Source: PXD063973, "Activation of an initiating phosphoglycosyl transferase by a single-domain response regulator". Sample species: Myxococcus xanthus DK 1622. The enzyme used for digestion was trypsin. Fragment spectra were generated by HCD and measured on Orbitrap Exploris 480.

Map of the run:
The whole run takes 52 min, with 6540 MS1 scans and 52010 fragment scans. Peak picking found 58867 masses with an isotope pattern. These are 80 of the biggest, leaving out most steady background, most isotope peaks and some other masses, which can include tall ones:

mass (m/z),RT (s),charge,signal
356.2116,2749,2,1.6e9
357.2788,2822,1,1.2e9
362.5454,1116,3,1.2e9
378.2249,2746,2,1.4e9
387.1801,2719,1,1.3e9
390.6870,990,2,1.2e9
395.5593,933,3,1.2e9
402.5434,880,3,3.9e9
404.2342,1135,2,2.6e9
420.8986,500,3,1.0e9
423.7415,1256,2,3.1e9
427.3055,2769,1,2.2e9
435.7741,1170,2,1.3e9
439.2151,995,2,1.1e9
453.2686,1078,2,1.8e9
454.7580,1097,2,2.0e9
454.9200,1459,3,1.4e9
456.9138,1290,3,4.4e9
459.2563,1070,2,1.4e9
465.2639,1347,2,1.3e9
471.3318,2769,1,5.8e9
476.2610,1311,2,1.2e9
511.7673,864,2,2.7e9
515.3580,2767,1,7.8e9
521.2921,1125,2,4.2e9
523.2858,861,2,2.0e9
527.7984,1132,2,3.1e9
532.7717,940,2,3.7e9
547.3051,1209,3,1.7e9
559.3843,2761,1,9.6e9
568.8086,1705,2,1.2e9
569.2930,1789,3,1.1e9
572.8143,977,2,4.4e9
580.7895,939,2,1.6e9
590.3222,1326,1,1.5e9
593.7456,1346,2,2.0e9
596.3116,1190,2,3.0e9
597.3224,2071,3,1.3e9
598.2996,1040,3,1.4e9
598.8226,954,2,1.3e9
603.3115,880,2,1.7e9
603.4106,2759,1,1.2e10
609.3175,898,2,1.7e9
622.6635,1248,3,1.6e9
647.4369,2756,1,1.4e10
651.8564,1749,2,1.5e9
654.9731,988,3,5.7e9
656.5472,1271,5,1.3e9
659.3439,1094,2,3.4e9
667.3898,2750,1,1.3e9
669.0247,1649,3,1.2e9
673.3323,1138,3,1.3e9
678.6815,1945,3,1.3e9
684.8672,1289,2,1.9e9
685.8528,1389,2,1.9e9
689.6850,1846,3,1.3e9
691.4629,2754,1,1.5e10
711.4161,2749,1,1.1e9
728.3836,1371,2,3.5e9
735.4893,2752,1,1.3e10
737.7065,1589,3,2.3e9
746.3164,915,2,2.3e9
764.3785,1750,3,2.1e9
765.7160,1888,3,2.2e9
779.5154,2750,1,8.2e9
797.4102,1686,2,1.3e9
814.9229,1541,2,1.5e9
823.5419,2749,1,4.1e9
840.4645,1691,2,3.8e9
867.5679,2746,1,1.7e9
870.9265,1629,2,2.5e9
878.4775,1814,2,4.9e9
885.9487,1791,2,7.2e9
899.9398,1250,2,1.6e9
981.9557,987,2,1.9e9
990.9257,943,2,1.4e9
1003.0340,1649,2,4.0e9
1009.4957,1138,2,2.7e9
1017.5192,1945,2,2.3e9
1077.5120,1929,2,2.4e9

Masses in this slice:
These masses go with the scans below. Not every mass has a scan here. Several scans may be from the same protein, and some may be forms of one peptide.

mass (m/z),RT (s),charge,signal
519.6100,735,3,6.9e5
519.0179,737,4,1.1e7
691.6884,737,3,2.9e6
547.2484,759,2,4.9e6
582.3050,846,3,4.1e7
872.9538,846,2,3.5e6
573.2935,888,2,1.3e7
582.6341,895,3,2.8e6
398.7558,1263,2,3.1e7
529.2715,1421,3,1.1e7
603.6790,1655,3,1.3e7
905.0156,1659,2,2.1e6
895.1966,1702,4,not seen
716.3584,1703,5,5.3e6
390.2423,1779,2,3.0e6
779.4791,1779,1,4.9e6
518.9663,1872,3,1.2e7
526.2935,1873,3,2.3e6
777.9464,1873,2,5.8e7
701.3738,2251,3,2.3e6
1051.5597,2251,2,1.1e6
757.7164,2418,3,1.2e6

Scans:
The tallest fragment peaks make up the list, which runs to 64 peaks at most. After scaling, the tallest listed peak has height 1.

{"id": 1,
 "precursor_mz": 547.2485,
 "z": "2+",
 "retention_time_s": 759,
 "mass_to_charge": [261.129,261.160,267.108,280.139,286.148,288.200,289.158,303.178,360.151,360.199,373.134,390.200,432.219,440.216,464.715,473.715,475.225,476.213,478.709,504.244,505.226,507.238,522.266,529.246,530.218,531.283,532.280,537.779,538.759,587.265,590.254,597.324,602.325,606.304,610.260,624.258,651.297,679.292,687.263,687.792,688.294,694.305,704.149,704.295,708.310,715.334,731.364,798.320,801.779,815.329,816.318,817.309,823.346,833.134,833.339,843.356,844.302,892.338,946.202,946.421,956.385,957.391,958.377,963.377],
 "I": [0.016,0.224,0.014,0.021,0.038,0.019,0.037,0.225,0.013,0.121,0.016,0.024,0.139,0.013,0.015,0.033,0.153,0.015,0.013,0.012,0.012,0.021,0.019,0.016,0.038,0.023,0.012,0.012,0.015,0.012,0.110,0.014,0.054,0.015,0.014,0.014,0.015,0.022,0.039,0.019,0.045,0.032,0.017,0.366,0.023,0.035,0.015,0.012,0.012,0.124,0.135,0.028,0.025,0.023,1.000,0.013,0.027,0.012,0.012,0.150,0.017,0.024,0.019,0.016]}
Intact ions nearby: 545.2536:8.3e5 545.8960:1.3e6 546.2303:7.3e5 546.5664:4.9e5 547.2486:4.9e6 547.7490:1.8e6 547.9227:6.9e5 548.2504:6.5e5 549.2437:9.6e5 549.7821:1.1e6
Peptide: FLENDDANR (99%)
Source protein: DNA-directed RNA polymerase subunit beta (rpoB, Q1D7U3)
Peak assignments: 261.160 b2, 289.158 y2, 360.199 y3, 390.200 b3, 464.715 y8-H2O++, 473.715 y8++, 475.225 y4, 504.244 b4, 590.254 y5, 687.263 y6-NH3, 704.295 y6, 815.329 y7-H2O, 816.318 y7-NH3, 833.339 y7, 946.421 y8

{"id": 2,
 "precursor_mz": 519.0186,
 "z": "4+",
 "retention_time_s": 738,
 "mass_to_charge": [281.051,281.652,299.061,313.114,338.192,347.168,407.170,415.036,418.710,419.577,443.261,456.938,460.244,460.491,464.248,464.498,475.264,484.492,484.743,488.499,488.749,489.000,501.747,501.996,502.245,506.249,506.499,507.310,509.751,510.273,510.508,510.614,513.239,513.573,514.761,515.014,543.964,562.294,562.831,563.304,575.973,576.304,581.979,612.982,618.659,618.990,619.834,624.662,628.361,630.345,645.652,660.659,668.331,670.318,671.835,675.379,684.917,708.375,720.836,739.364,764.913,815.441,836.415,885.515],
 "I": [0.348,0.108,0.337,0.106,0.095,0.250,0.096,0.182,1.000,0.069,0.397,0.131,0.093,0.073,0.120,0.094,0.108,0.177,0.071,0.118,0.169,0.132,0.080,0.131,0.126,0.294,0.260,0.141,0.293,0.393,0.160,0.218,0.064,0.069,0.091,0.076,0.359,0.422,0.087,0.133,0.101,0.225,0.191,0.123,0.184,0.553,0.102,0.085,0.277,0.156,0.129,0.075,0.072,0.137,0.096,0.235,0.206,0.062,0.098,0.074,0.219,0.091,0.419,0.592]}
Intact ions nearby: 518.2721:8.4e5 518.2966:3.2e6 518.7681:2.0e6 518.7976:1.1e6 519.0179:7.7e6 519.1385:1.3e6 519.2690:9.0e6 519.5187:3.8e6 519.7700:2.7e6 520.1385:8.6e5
Peptide: SNQNTC(+57.02)LNQKPIISKGDR (99%)
Source protein: DNA-directed RNA polymerase subunit beta (rpoB, Q1D7U3)
Peak assignments: 281.652 y5++, 313.114 b3-NH3, 338.192 y6++, 347.168 y3, 443.261 y8++, 456.938 y12+++, 475.264 y4, 507.310 y9++, 514.761 p-NH3++++, 515.014 p-NH3++++ isotope, 543.964 y14+++, 562.294 y5, 562.831 y10-NH3++, 576.304 b15+++, 581.979 y15+++, 624.662 y16+++, 628.361 y11++, 675.379 y6, 764.913 y13++, 815.441 y14++, 885.515 y8

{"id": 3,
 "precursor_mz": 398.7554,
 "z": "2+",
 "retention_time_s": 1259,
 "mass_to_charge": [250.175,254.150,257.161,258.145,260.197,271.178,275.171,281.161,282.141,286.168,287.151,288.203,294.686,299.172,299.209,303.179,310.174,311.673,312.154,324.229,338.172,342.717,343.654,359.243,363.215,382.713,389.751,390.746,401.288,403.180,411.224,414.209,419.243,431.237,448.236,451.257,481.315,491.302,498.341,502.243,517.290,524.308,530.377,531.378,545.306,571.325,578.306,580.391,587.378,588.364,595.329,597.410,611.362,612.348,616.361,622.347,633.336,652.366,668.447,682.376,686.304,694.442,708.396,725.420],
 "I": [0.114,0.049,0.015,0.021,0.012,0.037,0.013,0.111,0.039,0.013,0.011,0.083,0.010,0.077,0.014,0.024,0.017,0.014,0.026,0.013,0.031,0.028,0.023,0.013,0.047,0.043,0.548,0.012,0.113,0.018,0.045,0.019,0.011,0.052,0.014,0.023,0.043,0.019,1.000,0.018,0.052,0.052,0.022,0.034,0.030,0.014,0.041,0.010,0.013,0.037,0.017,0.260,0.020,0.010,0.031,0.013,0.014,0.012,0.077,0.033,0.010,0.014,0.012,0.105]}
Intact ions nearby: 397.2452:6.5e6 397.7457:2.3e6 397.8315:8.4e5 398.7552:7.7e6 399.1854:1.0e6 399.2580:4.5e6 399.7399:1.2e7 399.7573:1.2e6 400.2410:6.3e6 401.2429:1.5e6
Peptide: QAVPLLR (95%)
Source protein: DNA-directed RNA polymerase subunit beta (rpoB, Q1D7U3)
Peak assignments: 271.178 a3, 281.161 b3-H2O, 288.203 y2, 299.172 b3, 299.209 y5++, 324.229 int(PLL), 389.751 p-H2O++, 401.288 y3, 481.315 y4-NH3, 491.302 b5-H2O, 498.341 y4, 597.410 y5, 668.447 y6
Probable second peptide in the scan: FRVNVFQQR, charge 3, m/z 398.56; its peaks: 303.179 y2, 431.237 y3, 517.290 b4, 578.306 y4, 616.361 b5

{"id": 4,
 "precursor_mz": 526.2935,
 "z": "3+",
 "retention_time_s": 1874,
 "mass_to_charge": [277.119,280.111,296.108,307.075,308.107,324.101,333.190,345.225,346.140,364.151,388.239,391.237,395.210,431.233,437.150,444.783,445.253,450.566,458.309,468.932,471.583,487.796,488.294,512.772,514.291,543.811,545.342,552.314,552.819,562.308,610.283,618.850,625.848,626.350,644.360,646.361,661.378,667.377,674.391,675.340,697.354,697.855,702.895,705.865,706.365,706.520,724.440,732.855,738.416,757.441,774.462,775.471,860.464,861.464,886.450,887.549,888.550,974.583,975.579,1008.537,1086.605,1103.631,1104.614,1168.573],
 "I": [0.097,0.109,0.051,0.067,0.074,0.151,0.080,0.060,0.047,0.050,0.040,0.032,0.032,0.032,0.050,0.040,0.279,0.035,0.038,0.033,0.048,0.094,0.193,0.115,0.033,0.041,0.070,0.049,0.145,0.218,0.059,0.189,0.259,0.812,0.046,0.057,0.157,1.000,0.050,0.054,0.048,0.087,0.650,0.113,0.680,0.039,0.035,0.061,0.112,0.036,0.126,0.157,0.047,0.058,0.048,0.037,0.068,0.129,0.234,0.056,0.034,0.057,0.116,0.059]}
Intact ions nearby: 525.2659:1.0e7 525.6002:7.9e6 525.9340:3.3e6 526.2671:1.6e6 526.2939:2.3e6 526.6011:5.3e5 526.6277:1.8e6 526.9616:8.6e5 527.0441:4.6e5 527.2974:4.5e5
Peptide: TAAPLVGTGIESIVAR, carrying a sodium ion in place of a proton (+21.982 Da) at an undetermined site (90%)
Source protein: DNA-directed RNA polymerase subunit beta (rpoB, Q1D7U3)
Peak assignments: 345.225 y3, 445.253 y13+++, 458.309 y4, 468.932 y14+++, 512.772 y10++, 545.342 y5, 562.308 y11++, 618.850 y12++, 667.377 y13++, 702.895 y14++, 738.416 y15++

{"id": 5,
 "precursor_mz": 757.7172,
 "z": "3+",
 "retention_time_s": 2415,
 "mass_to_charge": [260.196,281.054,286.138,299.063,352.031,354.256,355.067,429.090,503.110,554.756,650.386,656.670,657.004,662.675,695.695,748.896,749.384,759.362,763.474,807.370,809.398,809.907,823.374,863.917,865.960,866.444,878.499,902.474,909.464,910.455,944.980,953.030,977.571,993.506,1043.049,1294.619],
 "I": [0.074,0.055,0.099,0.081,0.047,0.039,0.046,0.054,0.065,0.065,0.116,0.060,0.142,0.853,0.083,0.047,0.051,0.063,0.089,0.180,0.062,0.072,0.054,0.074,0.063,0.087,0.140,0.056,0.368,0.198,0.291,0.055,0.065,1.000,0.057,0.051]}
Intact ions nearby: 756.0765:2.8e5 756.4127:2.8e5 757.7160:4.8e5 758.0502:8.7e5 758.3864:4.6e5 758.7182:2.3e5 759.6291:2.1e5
Peptide: ADVPASLSDVTSEVDIYNLLK with a sodium ion in place of a proton (+21.982 Da); the site is not settled (90%)
Source protein: DNA-directed RNA polymerase subunit beta (rpoB, Q1D7U3)
Peak assignments: 260.196 y2, 286.138 b3, 650.386 y5, 662.675 y18+++, 695.695 y19+++, 763.474 y6, 809.398 y14++, 809.907 y14++ isotope, 865.960 y15++, 878.499 y7, 909.464 y16++, 944.980 y17++, 977.571 y8, 993.506 y18++, 1043.049 y19++

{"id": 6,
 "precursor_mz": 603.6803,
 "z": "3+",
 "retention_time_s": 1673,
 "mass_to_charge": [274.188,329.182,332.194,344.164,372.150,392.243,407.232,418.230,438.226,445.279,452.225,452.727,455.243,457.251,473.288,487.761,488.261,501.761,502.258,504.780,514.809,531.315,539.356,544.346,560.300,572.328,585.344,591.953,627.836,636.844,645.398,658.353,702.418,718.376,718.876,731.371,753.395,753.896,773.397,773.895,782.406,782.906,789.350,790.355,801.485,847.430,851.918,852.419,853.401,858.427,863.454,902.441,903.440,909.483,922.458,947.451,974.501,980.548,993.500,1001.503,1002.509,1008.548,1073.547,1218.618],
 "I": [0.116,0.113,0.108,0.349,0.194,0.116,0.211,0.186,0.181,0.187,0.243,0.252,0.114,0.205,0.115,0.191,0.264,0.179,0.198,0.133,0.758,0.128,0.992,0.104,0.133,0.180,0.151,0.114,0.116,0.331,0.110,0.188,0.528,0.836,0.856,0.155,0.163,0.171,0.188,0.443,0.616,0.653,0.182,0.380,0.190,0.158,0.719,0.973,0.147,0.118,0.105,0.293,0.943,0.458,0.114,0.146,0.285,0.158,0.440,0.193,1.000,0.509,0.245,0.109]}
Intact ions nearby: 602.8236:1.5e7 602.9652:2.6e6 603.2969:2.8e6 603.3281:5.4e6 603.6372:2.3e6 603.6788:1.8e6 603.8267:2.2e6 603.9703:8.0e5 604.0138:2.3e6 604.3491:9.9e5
Peptide: DSSLRVPPGVVGTVINAK (90%)
Source protein: DNA-directed RNA polymerase subunit beta (rpoB, Q1D7U3)
Peak assignments: 332.194 y3, 392.243 y8-H2O++, 445.279 y4, 455.243 b9++, 504.780 b10++, 544.346 y5, 645.398 y6, 658.353 b6, 702.418 y7, 801.485 y8, 909.483 b9, 1008.548 b10

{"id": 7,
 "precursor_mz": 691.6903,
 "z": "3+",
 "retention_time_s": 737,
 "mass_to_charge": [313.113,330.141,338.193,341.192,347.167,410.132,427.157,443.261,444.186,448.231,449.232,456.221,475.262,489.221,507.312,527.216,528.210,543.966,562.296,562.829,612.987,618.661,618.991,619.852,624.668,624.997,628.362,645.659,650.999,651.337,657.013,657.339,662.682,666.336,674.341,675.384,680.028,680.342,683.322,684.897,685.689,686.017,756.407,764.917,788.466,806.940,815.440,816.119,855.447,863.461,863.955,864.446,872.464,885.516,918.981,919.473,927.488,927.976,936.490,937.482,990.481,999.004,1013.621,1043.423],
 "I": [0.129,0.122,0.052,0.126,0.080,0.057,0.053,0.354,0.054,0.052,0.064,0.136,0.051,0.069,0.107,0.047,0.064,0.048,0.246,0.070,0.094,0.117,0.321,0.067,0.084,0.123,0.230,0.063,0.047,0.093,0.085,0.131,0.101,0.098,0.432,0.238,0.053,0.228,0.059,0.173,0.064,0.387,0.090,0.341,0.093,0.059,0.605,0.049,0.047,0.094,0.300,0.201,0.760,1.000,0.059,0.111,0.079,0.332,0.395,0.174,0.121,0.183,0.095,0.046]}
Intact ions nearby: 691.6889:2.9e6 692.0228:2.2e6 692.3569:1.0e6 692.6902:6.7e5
Same neutral mass as scan 2, at another charge and at about the same time. Shared peaks include scan 2's y6++, y8, y8++, y9++, y11++, y13++, y14++ and y16+++.
Peptide: SNQNTC(+57.02)LNQKPIISKGDR (99%)
Source protein: DNA-directed RNA polymerase subunit beta (rpoB, Q1D7U3)
Peak assignments: 313.113 b3-NH3, 330.141 b3, 338.193 y6++, 347.167 y3, 427.157 b4-NH3, 443.261 y8++, 444.186 b4, 475.262 y4, 507.312 y9++, 527.216 b5-H2O, 528.210 b5-NH3, 562.296 y5, 562.829 y10-NH3++, 619.852 y11-NH3++, 624.668 y16+++, 624.997 y16+++ isotope, 628.362 y11++, 662.682 y17+++, 675.384 y6, 684.897 y12++, 685.689 p-H2O+++, 686.017 p-NH3+++, 756.407 y13-NH3++, 764.917 y13++, 788.466 y7, 815.440 y14++, 863.461 y15-H2O++, 863.955 b15++, 872.464 y15++, 885.516 y8, 927.488 y16-H2O++, 927.976 y16-NH3++, 936.490 y16++, 1013.621 y9, 1043.423 b9-NH3

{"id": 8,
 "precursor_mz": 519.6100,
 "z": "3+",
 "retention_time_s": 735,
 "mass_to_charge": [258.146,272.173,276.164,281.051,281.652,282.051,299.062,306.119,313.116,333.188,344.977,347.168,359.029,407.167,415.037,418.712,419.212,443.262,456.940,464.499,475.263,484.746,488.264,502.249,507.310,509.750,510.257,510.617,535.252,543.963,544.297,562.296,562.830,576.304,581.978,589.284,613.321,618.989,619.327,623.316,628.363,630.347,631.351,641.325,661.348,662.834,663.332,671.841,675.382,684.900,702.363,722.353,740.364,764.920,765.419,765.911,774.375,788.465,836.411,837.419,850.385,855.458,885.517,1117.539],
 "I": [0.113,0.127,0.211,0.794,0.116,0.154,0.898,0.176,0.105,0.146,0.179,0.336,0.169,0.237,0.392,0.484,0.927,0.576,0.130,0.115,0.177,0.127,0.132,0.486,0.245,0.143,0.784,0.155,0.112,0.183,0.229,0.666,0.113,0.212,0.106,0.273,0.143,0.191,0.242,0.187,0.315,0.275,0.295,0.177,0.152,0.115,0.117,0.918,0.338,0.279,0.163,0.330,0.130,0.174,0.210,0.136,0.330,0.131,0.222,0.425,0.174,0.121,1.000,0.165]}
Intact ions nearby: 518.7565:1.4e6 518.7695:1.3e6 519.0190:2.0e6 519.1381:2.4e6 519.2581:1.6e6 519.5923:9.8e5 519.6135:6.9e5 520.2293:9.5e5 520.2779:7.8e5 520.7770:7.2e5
Peptide: ITPKGETQLSPEEK (90%)
Source protein: DNA-directed RNA polymerase subunit beta (rpoB, Q1D7U3)
Peak assignments: 258.146 y2-H2O, 502.249 y4, 589.284 y5, 623.316 y11++, 662.834 y12-H2O++, 663.332 y12-NH3++, 671.841 y12++, 702.363 y6, 855.458 b8, 1117.539 y10
Probable second peptide in the scan: SNQNTC(+57.02)LNQKPIISKGDR, charge 4, m/z 519.02; its peaks: 347.168 y3, 475.263 y4, 562.296 y5, 788.465 y7, 885.517 y8

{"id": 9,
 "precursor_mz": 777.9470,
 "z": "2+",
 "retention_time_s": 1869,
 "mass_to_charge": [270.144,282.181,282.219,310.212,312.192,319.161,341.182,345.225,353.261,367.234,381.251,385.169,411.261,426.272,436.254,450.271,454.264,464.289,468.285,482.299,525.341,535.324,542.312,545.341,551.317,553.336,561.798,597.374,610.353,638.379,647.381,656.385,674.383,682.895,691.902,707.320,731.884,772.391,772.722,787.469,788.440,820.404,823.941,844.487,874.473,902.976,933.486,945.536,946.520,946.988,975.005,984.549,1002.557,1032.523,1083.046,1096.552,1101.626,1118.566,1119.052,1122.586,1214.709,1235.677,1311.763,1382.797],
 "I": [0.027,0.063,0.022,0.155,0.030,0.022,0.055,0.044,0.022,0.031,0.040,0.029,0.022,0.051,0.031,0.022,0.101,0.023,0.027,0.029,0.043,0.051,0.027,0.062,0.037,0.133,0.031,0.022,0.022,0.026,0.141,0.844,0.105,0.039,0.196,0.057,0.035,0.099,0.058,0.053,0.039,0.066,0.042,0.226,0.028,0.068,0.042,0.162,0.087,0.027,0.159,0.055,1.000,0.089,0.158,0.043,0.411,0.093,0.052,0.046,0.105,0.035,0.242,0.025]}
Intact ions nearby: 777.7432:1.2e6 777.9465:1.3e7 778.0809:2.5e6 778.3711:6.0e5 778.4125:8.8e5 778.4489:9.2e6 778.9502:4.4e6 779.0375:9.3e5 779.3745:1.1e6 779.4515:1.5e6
Compared with scan 4, this peptide measures about 21.98 Da lighter. Recurring here: that scan's y3 and y5. Shifted by that mass, divided by the ion's charge: scan 4's y11++ to 551.317, y13++ to 656.385, y14++ to 691.902.
Peptide: TAAPLVGTGIESIVAR (99%)
Source protein: DNA-directed RNA polymerase subunit beta (rpoB, Q1D7U3)
Peak assignments: 282.181 int(APL), 310.212 int(PLV), 341.182 b4, 345.225 y3, 367.234 int(PLVG), 381.251 int(APLV), 426.272 a5, 436.254 b5-H2O, 454.264 b5, 468.285 int(PLVGT), 525.341 a6, 535.324 b6-H2O, 542.312 y11-H2O++, 545.341 y5, 551.317 y11++, 553.336 b6, 610.353 b7, 647.381 y13-H2O++, 656.385 y13++, 674.383 y6, 682.895 y14-H2O++, 691.902 y14++, 787.469 y7, 844.487 y8, 945.536 y9, 984.549 y10-H2O, 1002.557 y10, 1101.626 y11, 1214.709 y12, 1311.763 y13, 1382.797 y14

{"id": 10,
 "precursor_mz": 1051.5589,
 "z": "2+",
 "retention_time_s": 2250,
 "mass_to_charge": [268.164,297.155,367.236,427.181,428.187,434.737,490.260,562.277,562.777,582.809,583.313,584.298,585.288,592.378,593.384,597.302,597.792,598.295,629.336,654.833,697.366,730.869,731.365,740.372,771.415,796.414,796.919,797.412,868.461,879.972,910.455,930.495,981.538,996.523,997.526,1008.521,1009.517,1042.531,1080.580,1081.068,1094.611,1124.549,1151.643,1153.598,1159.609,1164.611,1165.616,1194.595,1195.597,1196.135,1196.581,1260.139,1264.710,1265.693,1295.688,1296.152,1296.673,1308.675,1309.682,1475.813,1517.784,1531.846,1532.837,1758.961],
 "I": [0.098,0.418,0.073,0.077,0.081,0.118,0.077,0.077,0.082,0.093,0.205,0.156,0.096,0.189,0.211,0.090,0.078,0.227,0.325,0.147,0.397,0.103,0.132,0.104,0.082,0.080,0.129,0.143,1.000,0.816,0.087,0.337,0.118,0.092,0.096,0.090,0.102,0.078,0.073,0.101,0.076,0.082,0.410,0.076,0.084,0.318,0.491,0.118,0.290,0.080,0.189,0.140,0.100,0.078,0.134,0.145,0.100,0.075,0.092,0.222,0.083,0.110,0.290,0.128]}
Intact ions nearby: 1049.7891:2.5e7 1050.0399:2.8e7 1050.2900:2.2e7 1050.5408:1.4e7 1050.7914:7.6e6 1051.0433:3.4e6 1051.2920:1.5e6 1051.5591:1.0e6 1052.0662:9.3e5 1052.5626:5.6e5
Peptide: IETPEGPNIGLIASLSTYAR (99%)
Source protein: DNA-directed RNA polymerase subunit beta (rpoB, Q1D7U3)
Peak assignments: 597.302 y5, 797.412 y7, 868.461 y8, 879.972 y17++, 930.495 y18++, 981.538 y9, 1094.611 y10, 1151.643 y11, 1264.710 y12, 1475.813 y14, 1532.837 y15, 1758.961 y17

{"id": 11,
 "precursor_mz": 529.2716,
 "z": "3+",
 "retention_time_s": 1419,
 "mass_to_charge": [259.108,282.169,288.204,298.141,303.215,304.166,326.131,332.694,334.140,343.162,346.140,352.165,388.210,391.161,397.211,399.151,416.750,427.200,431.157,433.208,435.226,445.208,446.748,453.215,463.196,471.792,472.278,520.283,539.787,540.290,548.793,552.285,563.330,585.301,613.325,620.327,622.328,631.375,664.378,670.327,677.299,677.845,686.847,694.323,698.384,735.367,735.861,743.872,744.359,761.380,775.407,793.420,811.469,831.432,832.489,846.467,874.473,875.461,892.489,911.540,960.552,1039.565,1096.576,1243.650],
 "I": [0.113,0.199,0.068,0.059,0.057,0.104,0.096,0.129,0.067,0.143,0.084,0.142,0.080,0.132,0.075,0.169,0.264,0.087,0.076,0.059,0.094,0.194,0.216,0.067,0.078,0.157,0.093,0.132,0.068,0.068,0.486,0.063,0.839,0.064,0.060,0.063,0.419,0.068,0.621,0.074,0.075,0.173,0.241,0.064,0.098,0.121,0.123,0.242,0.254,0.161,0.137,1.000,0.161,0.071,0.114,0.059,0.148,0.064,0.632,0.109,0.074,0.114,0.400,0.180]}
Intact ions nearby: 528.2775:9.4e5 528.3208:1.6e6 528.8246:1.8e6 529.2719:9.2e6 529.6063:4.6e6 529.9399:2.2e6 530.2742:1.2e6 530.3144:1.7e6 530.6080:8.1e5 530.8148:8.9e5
Peptide: VNEFGFVETPYRK (99%)
Source protein: DNA-directed RNA polymerase subunit beta (rpoB, Q1D7U3)
Peak assignments: 282.169 y4++, 303.215 y2, 304.166 int(GFV), 332.694 y5++, 334.140 int(EFG), 343.162 b3, 352.165 int(FGF), 388.210 y6-H2O++, 391.161 int(NEF), 397.211 y6++, 433.208 int(GFVE), 446.748 y7++, 520.283 y8++, 539.787 y9-H2O++, 540.290 y9-H2O++ isotope, 548.793 y9++, 563.330 y4, 613.325 y10-H2O++, 622.328 y10++, 664.378 y5, 677.299 b6-NH3, 677.845 y11-H2O++, 686.847 y11++, 694.323 b6, 743.872 y12++, 775.407 y6-H2O, 793.420 y6, 874.473 y7-H2O, 875.461 y7-NH3, 892.489 y7, 1039.565 y8, 1096.576 y9, 1243.650 y10

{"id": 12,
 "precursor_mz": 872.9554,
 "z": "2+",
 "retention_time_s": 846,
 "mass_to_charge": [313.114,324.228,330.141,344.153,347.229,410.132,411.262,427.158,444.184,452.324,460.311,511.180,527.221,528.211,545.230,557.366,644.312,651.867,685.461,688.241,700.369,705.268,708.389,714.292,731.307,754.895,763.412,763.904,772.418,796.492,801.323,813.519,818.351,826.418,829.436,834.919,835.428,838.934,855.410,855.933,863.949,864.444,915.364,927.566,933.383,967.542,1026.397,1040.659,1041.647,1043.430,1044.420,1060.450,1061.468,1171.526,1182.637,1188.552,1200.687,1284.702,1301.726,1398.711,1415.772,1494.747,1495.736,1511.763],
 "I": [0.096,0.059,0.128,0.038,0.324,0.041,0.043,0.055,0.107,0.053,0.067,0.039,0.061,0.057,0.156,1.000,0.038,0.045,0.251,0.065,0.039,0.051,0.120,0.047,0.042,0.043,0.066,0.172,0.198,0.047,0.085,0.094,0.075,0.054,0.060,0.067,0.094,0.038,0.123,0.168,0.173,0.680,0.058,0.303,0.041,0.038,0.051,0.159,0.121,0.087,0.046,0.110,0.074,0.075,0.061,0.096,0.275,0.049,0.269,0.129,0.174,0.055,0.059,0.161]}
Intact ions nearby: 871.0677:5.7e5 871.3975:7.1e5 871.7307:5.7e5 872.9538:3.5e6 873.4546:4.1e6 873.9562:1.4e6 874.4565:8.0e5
Relative to scan 7, the neutral mass is about 328.15 Da lighter. Recurring here: scan 7's b3 and b4. Moved by the same mass, divided by the ion's charge: scan 7's y6 to 347.229 (y3 here), y7 to 460.311 (y4 here), y8 to 557.366 (y5 here), y9 to 685.461 (y6 here), y15++ to 708.389 (y12++ here).
Peptide: SNQNTC(+57.02)LNQKPIISK (99%)
Source protein: DNA-directed RNA polymerase subunit beta (rpoB, Q1D7U3)
Peak assignments: 313.114 b3-NH3, 324.228 int(PII), 330.141 b3, 347.229 y3, 411.262 int(PIIS), 427.158 b4-NH3, 444.184 b4, 452.324 int(KPII), 460.311 y4, 527.221 b5-H2O, 528.211 b5-NH3, 545.230 b5, 557.366 y5, 685.461 y6, 688.241 b6-NH3, 705.268 b6, 708.389 y12++, 763.412 y13-H2O++, 763.904 y13-NH3++, 772.418 y13++, 796.492 y7-NH3, 801.323 b7-NH3, 813.519 y7, 818.351 b7, 829.436 y14++, 863.949 p-H2O++, 864.444 p-NH3++, 915.364 b8-NH3, 927.566 y8, 1040.659 y9, 1043.430 b9-NH3, 1060.450 b9, 1171.526 b10-NH3, 1188.552 b10, 1200.687 y10, 1284.702 y11-NH3, 1301.726 y11, 1415.772 y12, 1494.747 b13-NH3, 1511.763 b13

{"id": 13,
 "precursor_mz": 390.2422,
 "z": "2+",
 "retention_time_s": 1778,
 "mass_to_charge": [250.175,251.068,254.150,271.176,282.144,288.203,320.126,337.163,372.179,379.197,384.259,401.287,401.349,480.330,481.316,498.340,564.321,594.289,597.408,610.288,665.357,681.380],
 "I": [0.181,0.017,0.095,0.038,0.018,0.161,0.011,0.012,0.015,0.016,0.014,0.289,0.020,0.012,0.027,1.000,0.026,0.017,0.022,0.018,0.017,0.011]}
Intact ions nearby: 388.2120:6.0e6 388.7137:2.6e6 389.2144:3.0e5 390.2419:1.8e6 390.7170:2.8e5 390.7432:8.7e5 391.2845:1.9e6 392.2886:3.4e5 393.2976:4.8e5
Relative to scan 3, the neutral mass is about 17.03 Da lighter. Shared peaks include that scan's y2, y3, y4 and y5. Shifted by that mass: scan 3's b3 to 282.144.
Peptide: (-17.03)-QAVPLLR (99%)
Source protein: DNA-directed RNA polymerase subunit beta (rpoB, Q1D7U3)
Peak assignments: 254.150 a3, 271.176 y2-NH3, 282.144 b3, 288.203 y2, 379.197 b4, 384.259 y3-NH3, 401.287 y3, 480.330 y4-H2O, 481.316 y4-NH3, 498.340 y4, 597.408 y5

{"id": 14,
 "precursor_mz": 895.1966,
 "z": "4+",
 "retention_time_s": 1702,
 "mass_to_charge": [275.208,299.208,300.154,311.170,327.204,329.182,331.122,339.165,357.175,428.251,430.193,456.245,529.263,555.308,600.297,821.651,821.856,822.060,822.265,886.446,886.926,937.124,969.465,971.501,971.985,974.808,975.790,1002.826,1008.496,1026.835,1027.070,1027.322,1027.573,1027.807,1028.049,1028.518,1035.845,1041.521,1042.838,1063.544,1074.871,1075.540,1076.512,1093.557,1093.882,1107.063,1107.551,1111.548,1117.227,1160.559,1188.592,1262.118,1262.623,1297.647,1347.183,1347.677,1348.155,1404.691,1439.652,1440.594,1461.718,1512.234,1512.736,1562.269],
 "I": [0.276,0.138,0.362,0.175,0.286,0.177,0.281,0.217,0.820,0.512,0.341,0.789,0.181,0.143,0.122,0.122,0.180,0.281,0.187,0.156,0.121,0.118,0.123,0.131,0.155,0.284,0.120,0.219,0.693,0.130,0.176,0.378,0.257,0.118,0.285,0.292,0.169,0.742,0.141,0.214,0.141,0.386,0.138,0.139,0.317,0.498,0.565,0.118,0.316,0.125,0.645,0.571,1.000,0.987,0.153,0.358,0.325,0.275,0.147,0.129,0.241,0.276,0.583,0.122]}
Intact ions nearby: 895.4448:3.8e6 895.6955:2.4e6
Peptide: VEAGVVTNDVAFYSALEEEKHTIAQANAETDKK (99%)
Source protein: DNA-directed RNA polymerase subunit beta (rpoB, Q1D7U3)
Peak assignments: 275.208 y2, 300.154 b3, 327.204 int(AGVV), 329.182 a4, 339.165 b4-H2O, 357.175 b4, 428.251 a5, 430.193 int(VTND), 456.245 b5, 529.263 y10-H2O++, 555.308 b6, 974.808 y26+++, 1008.496 y27+++, 1041.521 y28+++, 1063.544 y19++, 1075.540 y10, 1076.512 b20++, 1093.557 y30+++, 1107.063 y20++, 1117.227 y31+++, 1188.592 y21++, 1262.118 y22++, 1262.623 y22++ isotope, 1297.647 y23++, 1347.183 y24++, 1347.677 b13-H2O, 1404.691 y25++, 1461.718 y26++, 1512.234 y27++, 1512.736 y27++ isotope

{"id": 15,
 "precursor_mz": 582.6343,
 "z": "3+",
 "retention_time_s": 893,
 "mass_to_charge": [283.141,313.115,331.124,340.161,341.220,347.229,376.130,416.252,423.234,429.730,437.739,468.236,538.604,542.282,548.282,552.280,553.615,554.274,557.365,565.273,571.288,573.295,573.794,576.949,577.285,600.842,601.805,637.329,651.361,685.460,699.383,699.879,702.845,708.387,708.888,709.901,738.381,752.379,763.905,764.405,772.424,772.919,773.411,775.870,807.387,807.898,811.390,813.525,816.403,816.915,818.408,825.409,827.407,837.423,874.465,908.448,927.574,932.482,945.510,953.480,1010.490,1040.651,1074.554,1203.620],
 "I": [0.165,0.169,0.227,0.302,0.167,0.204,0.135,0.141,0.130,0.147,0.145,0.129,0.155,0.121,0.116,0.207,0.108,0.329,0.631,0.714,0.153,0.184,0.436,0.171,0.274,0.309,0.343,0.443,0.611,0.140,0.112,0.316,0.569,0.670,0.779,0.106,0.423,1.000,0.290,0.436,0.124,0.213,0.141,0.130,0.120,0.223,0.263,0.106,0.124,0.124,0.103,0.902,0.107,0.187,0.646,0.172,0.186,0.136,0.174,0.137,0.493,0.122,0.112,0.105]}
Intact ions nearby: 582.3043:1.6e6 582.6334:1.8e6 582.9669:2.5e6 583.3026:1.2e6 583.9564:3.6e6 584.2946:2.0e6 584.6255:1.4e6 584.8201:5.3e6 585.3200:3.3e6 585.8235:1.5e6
Relative to scan 12, the neutral mass is about 0.98 Da heavier. Shared peaks include scan 12's y3, y5, y6, y7, y9, y12++ and y13++. Moved by the same mass: that scan's b3 to 331.124.
Peptide: SN(+0.98)QNTC(+57.02)LNQKPIISK (95%)
Source protein: DNA-directed RNA polymerase subunit beta (rpoB, Q1D7U3)
Peak assignments: 313.115 b3-H2O, 331.124 b3, 347.229 y3, 376.130 int(NTC(+57.02)), 557.365 y5, 600.842 y10++, 651.361 y11++, 685.460 y6, 699.383 y12-H2O++, 699.879 y12-NH3++, 708.387 y12++, 708.888 y12++ isotope, 763.905 y13-NH3++, 764.405 y13-NH3++ isotope, 772.424 y13++, 772.919 y13++ isotope, 813.525 y7, 1040.651 y9

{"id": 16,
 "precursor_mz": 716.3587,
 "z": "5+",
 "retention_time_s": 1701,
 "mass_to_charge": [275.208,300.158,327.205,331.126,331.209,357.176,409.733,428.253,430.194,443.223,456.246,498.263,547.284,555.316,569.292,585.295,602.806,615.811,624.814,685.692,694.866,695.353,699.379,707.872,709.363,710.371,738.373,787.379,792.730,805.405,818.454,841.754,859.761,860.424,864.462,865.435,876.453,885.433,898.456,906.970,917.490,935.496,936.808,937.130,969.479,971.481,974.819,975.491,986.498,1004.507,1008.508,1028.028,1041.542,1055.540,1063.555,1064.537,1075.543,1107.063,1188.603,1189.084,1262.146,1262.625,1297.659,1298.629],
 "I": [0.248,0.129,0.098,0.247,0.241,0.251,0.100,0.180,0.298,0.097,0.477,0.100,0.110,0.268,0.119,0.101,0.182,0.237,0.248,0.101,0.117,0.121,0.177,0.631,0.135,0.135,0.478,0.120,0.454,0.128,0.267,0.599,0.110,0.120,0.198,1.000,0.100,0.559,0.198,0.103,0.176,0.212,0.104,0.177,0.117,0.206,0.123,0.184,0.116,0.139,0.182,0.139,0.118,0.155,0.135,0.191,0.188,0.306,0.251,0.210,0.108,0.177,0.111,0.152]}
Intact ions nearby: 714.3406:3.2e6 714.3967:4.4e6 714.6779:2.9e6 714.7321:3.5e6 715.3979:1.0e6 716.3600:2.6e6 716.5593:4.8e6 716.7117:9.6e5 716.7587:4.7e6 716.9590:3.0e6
The same neutral mass as scan 14, at another charge and at about the same time. Shared peaks include that scan's y2, y10, y19++, y20++, y22++, y23++, y26+++ and y27+++.
Peptide: VEAGVVTNDVAFYSALEEEKHTIAQANAETDKK (99%)
Source protein: DNA-directed RNA polymerase subunit beta (rpoB, Q1D7U3)
Peak assignments: 275.208 y2, 300.158 b3, 327.205 int(AGVV), 331.126 int(TND), 357.176 b4, 428.253 a5, 430.194 int(VTND), 456.246 b5, 555.316 b6, 685.692 y18+++, 709.363 y19+++, 738.373 y20+++, 792.730 y21+++, 805.405 y7, 841.754 y22+++, 865.435 y23+++, 876.453 y8, 885.433 b9, 898.456 y24+++, 906.970 y16++, 936.808 y25+++, 971.481 y17++, 974.819 y26+++, 986.498 y9-H2O, 1004.507 y9, 1008.508 y27+++, 1028.028 y18++, 1055.540 b11, 1063.555 y19++, 1075.543 y10, 1107.063 y20++, 1188.603 y11, 1262.146 y22++, 1297.659 y23++

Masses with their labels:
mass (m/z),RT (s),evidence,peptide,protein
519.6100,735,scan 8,ITPKGETQLSPEEK,rpoB
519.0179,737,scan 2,SNQNTC(+57.02)LNQKPIISKGDR,rpoB
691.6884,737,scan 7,SNQNTC(+57.02)LNQKPIISKGDR,rpoB
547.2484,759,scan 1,FLENDDANR,rpoB
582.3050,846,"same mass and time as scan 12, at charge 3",SNQNTC(+57.02)LNQKPIISK,rpoB
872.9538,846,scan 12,SNQNTC(+57.02)LNQKPIISK,rpoB
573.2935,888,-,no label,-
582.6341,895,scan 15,SN(+0.98)QNTC(+57.02)LNQKPIISK,rpoB
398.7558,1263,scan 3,QAVPLLR,rpoB
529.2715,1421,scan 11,VNEFGFVETPYRK,rpoB
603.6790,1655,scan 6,DSSLRVPPGVVGTVINAK,rpoB
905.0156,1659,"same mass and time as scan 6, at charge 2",DSSLRVPPGVVGTVINAK,rpoB
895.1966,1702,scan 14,VEAGVVTNDVAFYSALEEEKHTIAQANAETDKK,rpoB
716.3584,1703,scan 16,VEAGVVTNDVAFYSALEEEKHTIAQANAETDKK,rpoB
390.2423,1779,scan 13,(-17.03)-QAVPLLR,rpoB
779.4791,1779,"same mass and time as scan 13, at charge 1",(-17.03)-QAVPLLR,rpoB
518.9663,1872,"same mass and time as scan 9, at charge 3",TAAPLVGTGIESIVAR,rpoB
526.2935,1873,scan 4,TAAPLVGTGIESIVAR with a sodium ion in place of a proton (+21.982 Da) (unlocalised),rpoB
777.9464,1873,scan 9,TAAPLVGTGIESIVAR,rpoB
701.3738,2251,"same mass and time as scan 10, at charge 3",IETPEGPNIGLIASLSTYAR,rpoB
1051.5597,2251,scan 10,IETPEGPNIGLIASLSTYAR,rpoB
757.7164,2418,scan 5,ADVPASLSDVTSEVDIYNLLK + a sodium ion in place of a proton (+21.982 Da) (site open),rpoB

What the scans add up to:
- Scans 1, 2, 3, 4, 5, 6, 7, 8, 9, 10, 11, 12, 13, 14, 15 and 16: 11 peptides of DNA-directed RNA polymerase subunit beta (rpoB, Q1D7U3). These scans cover residues 583-648, 692-700, 710-732, 758-778, 782-799, 910-923 and 938-955 of its 1408 residues.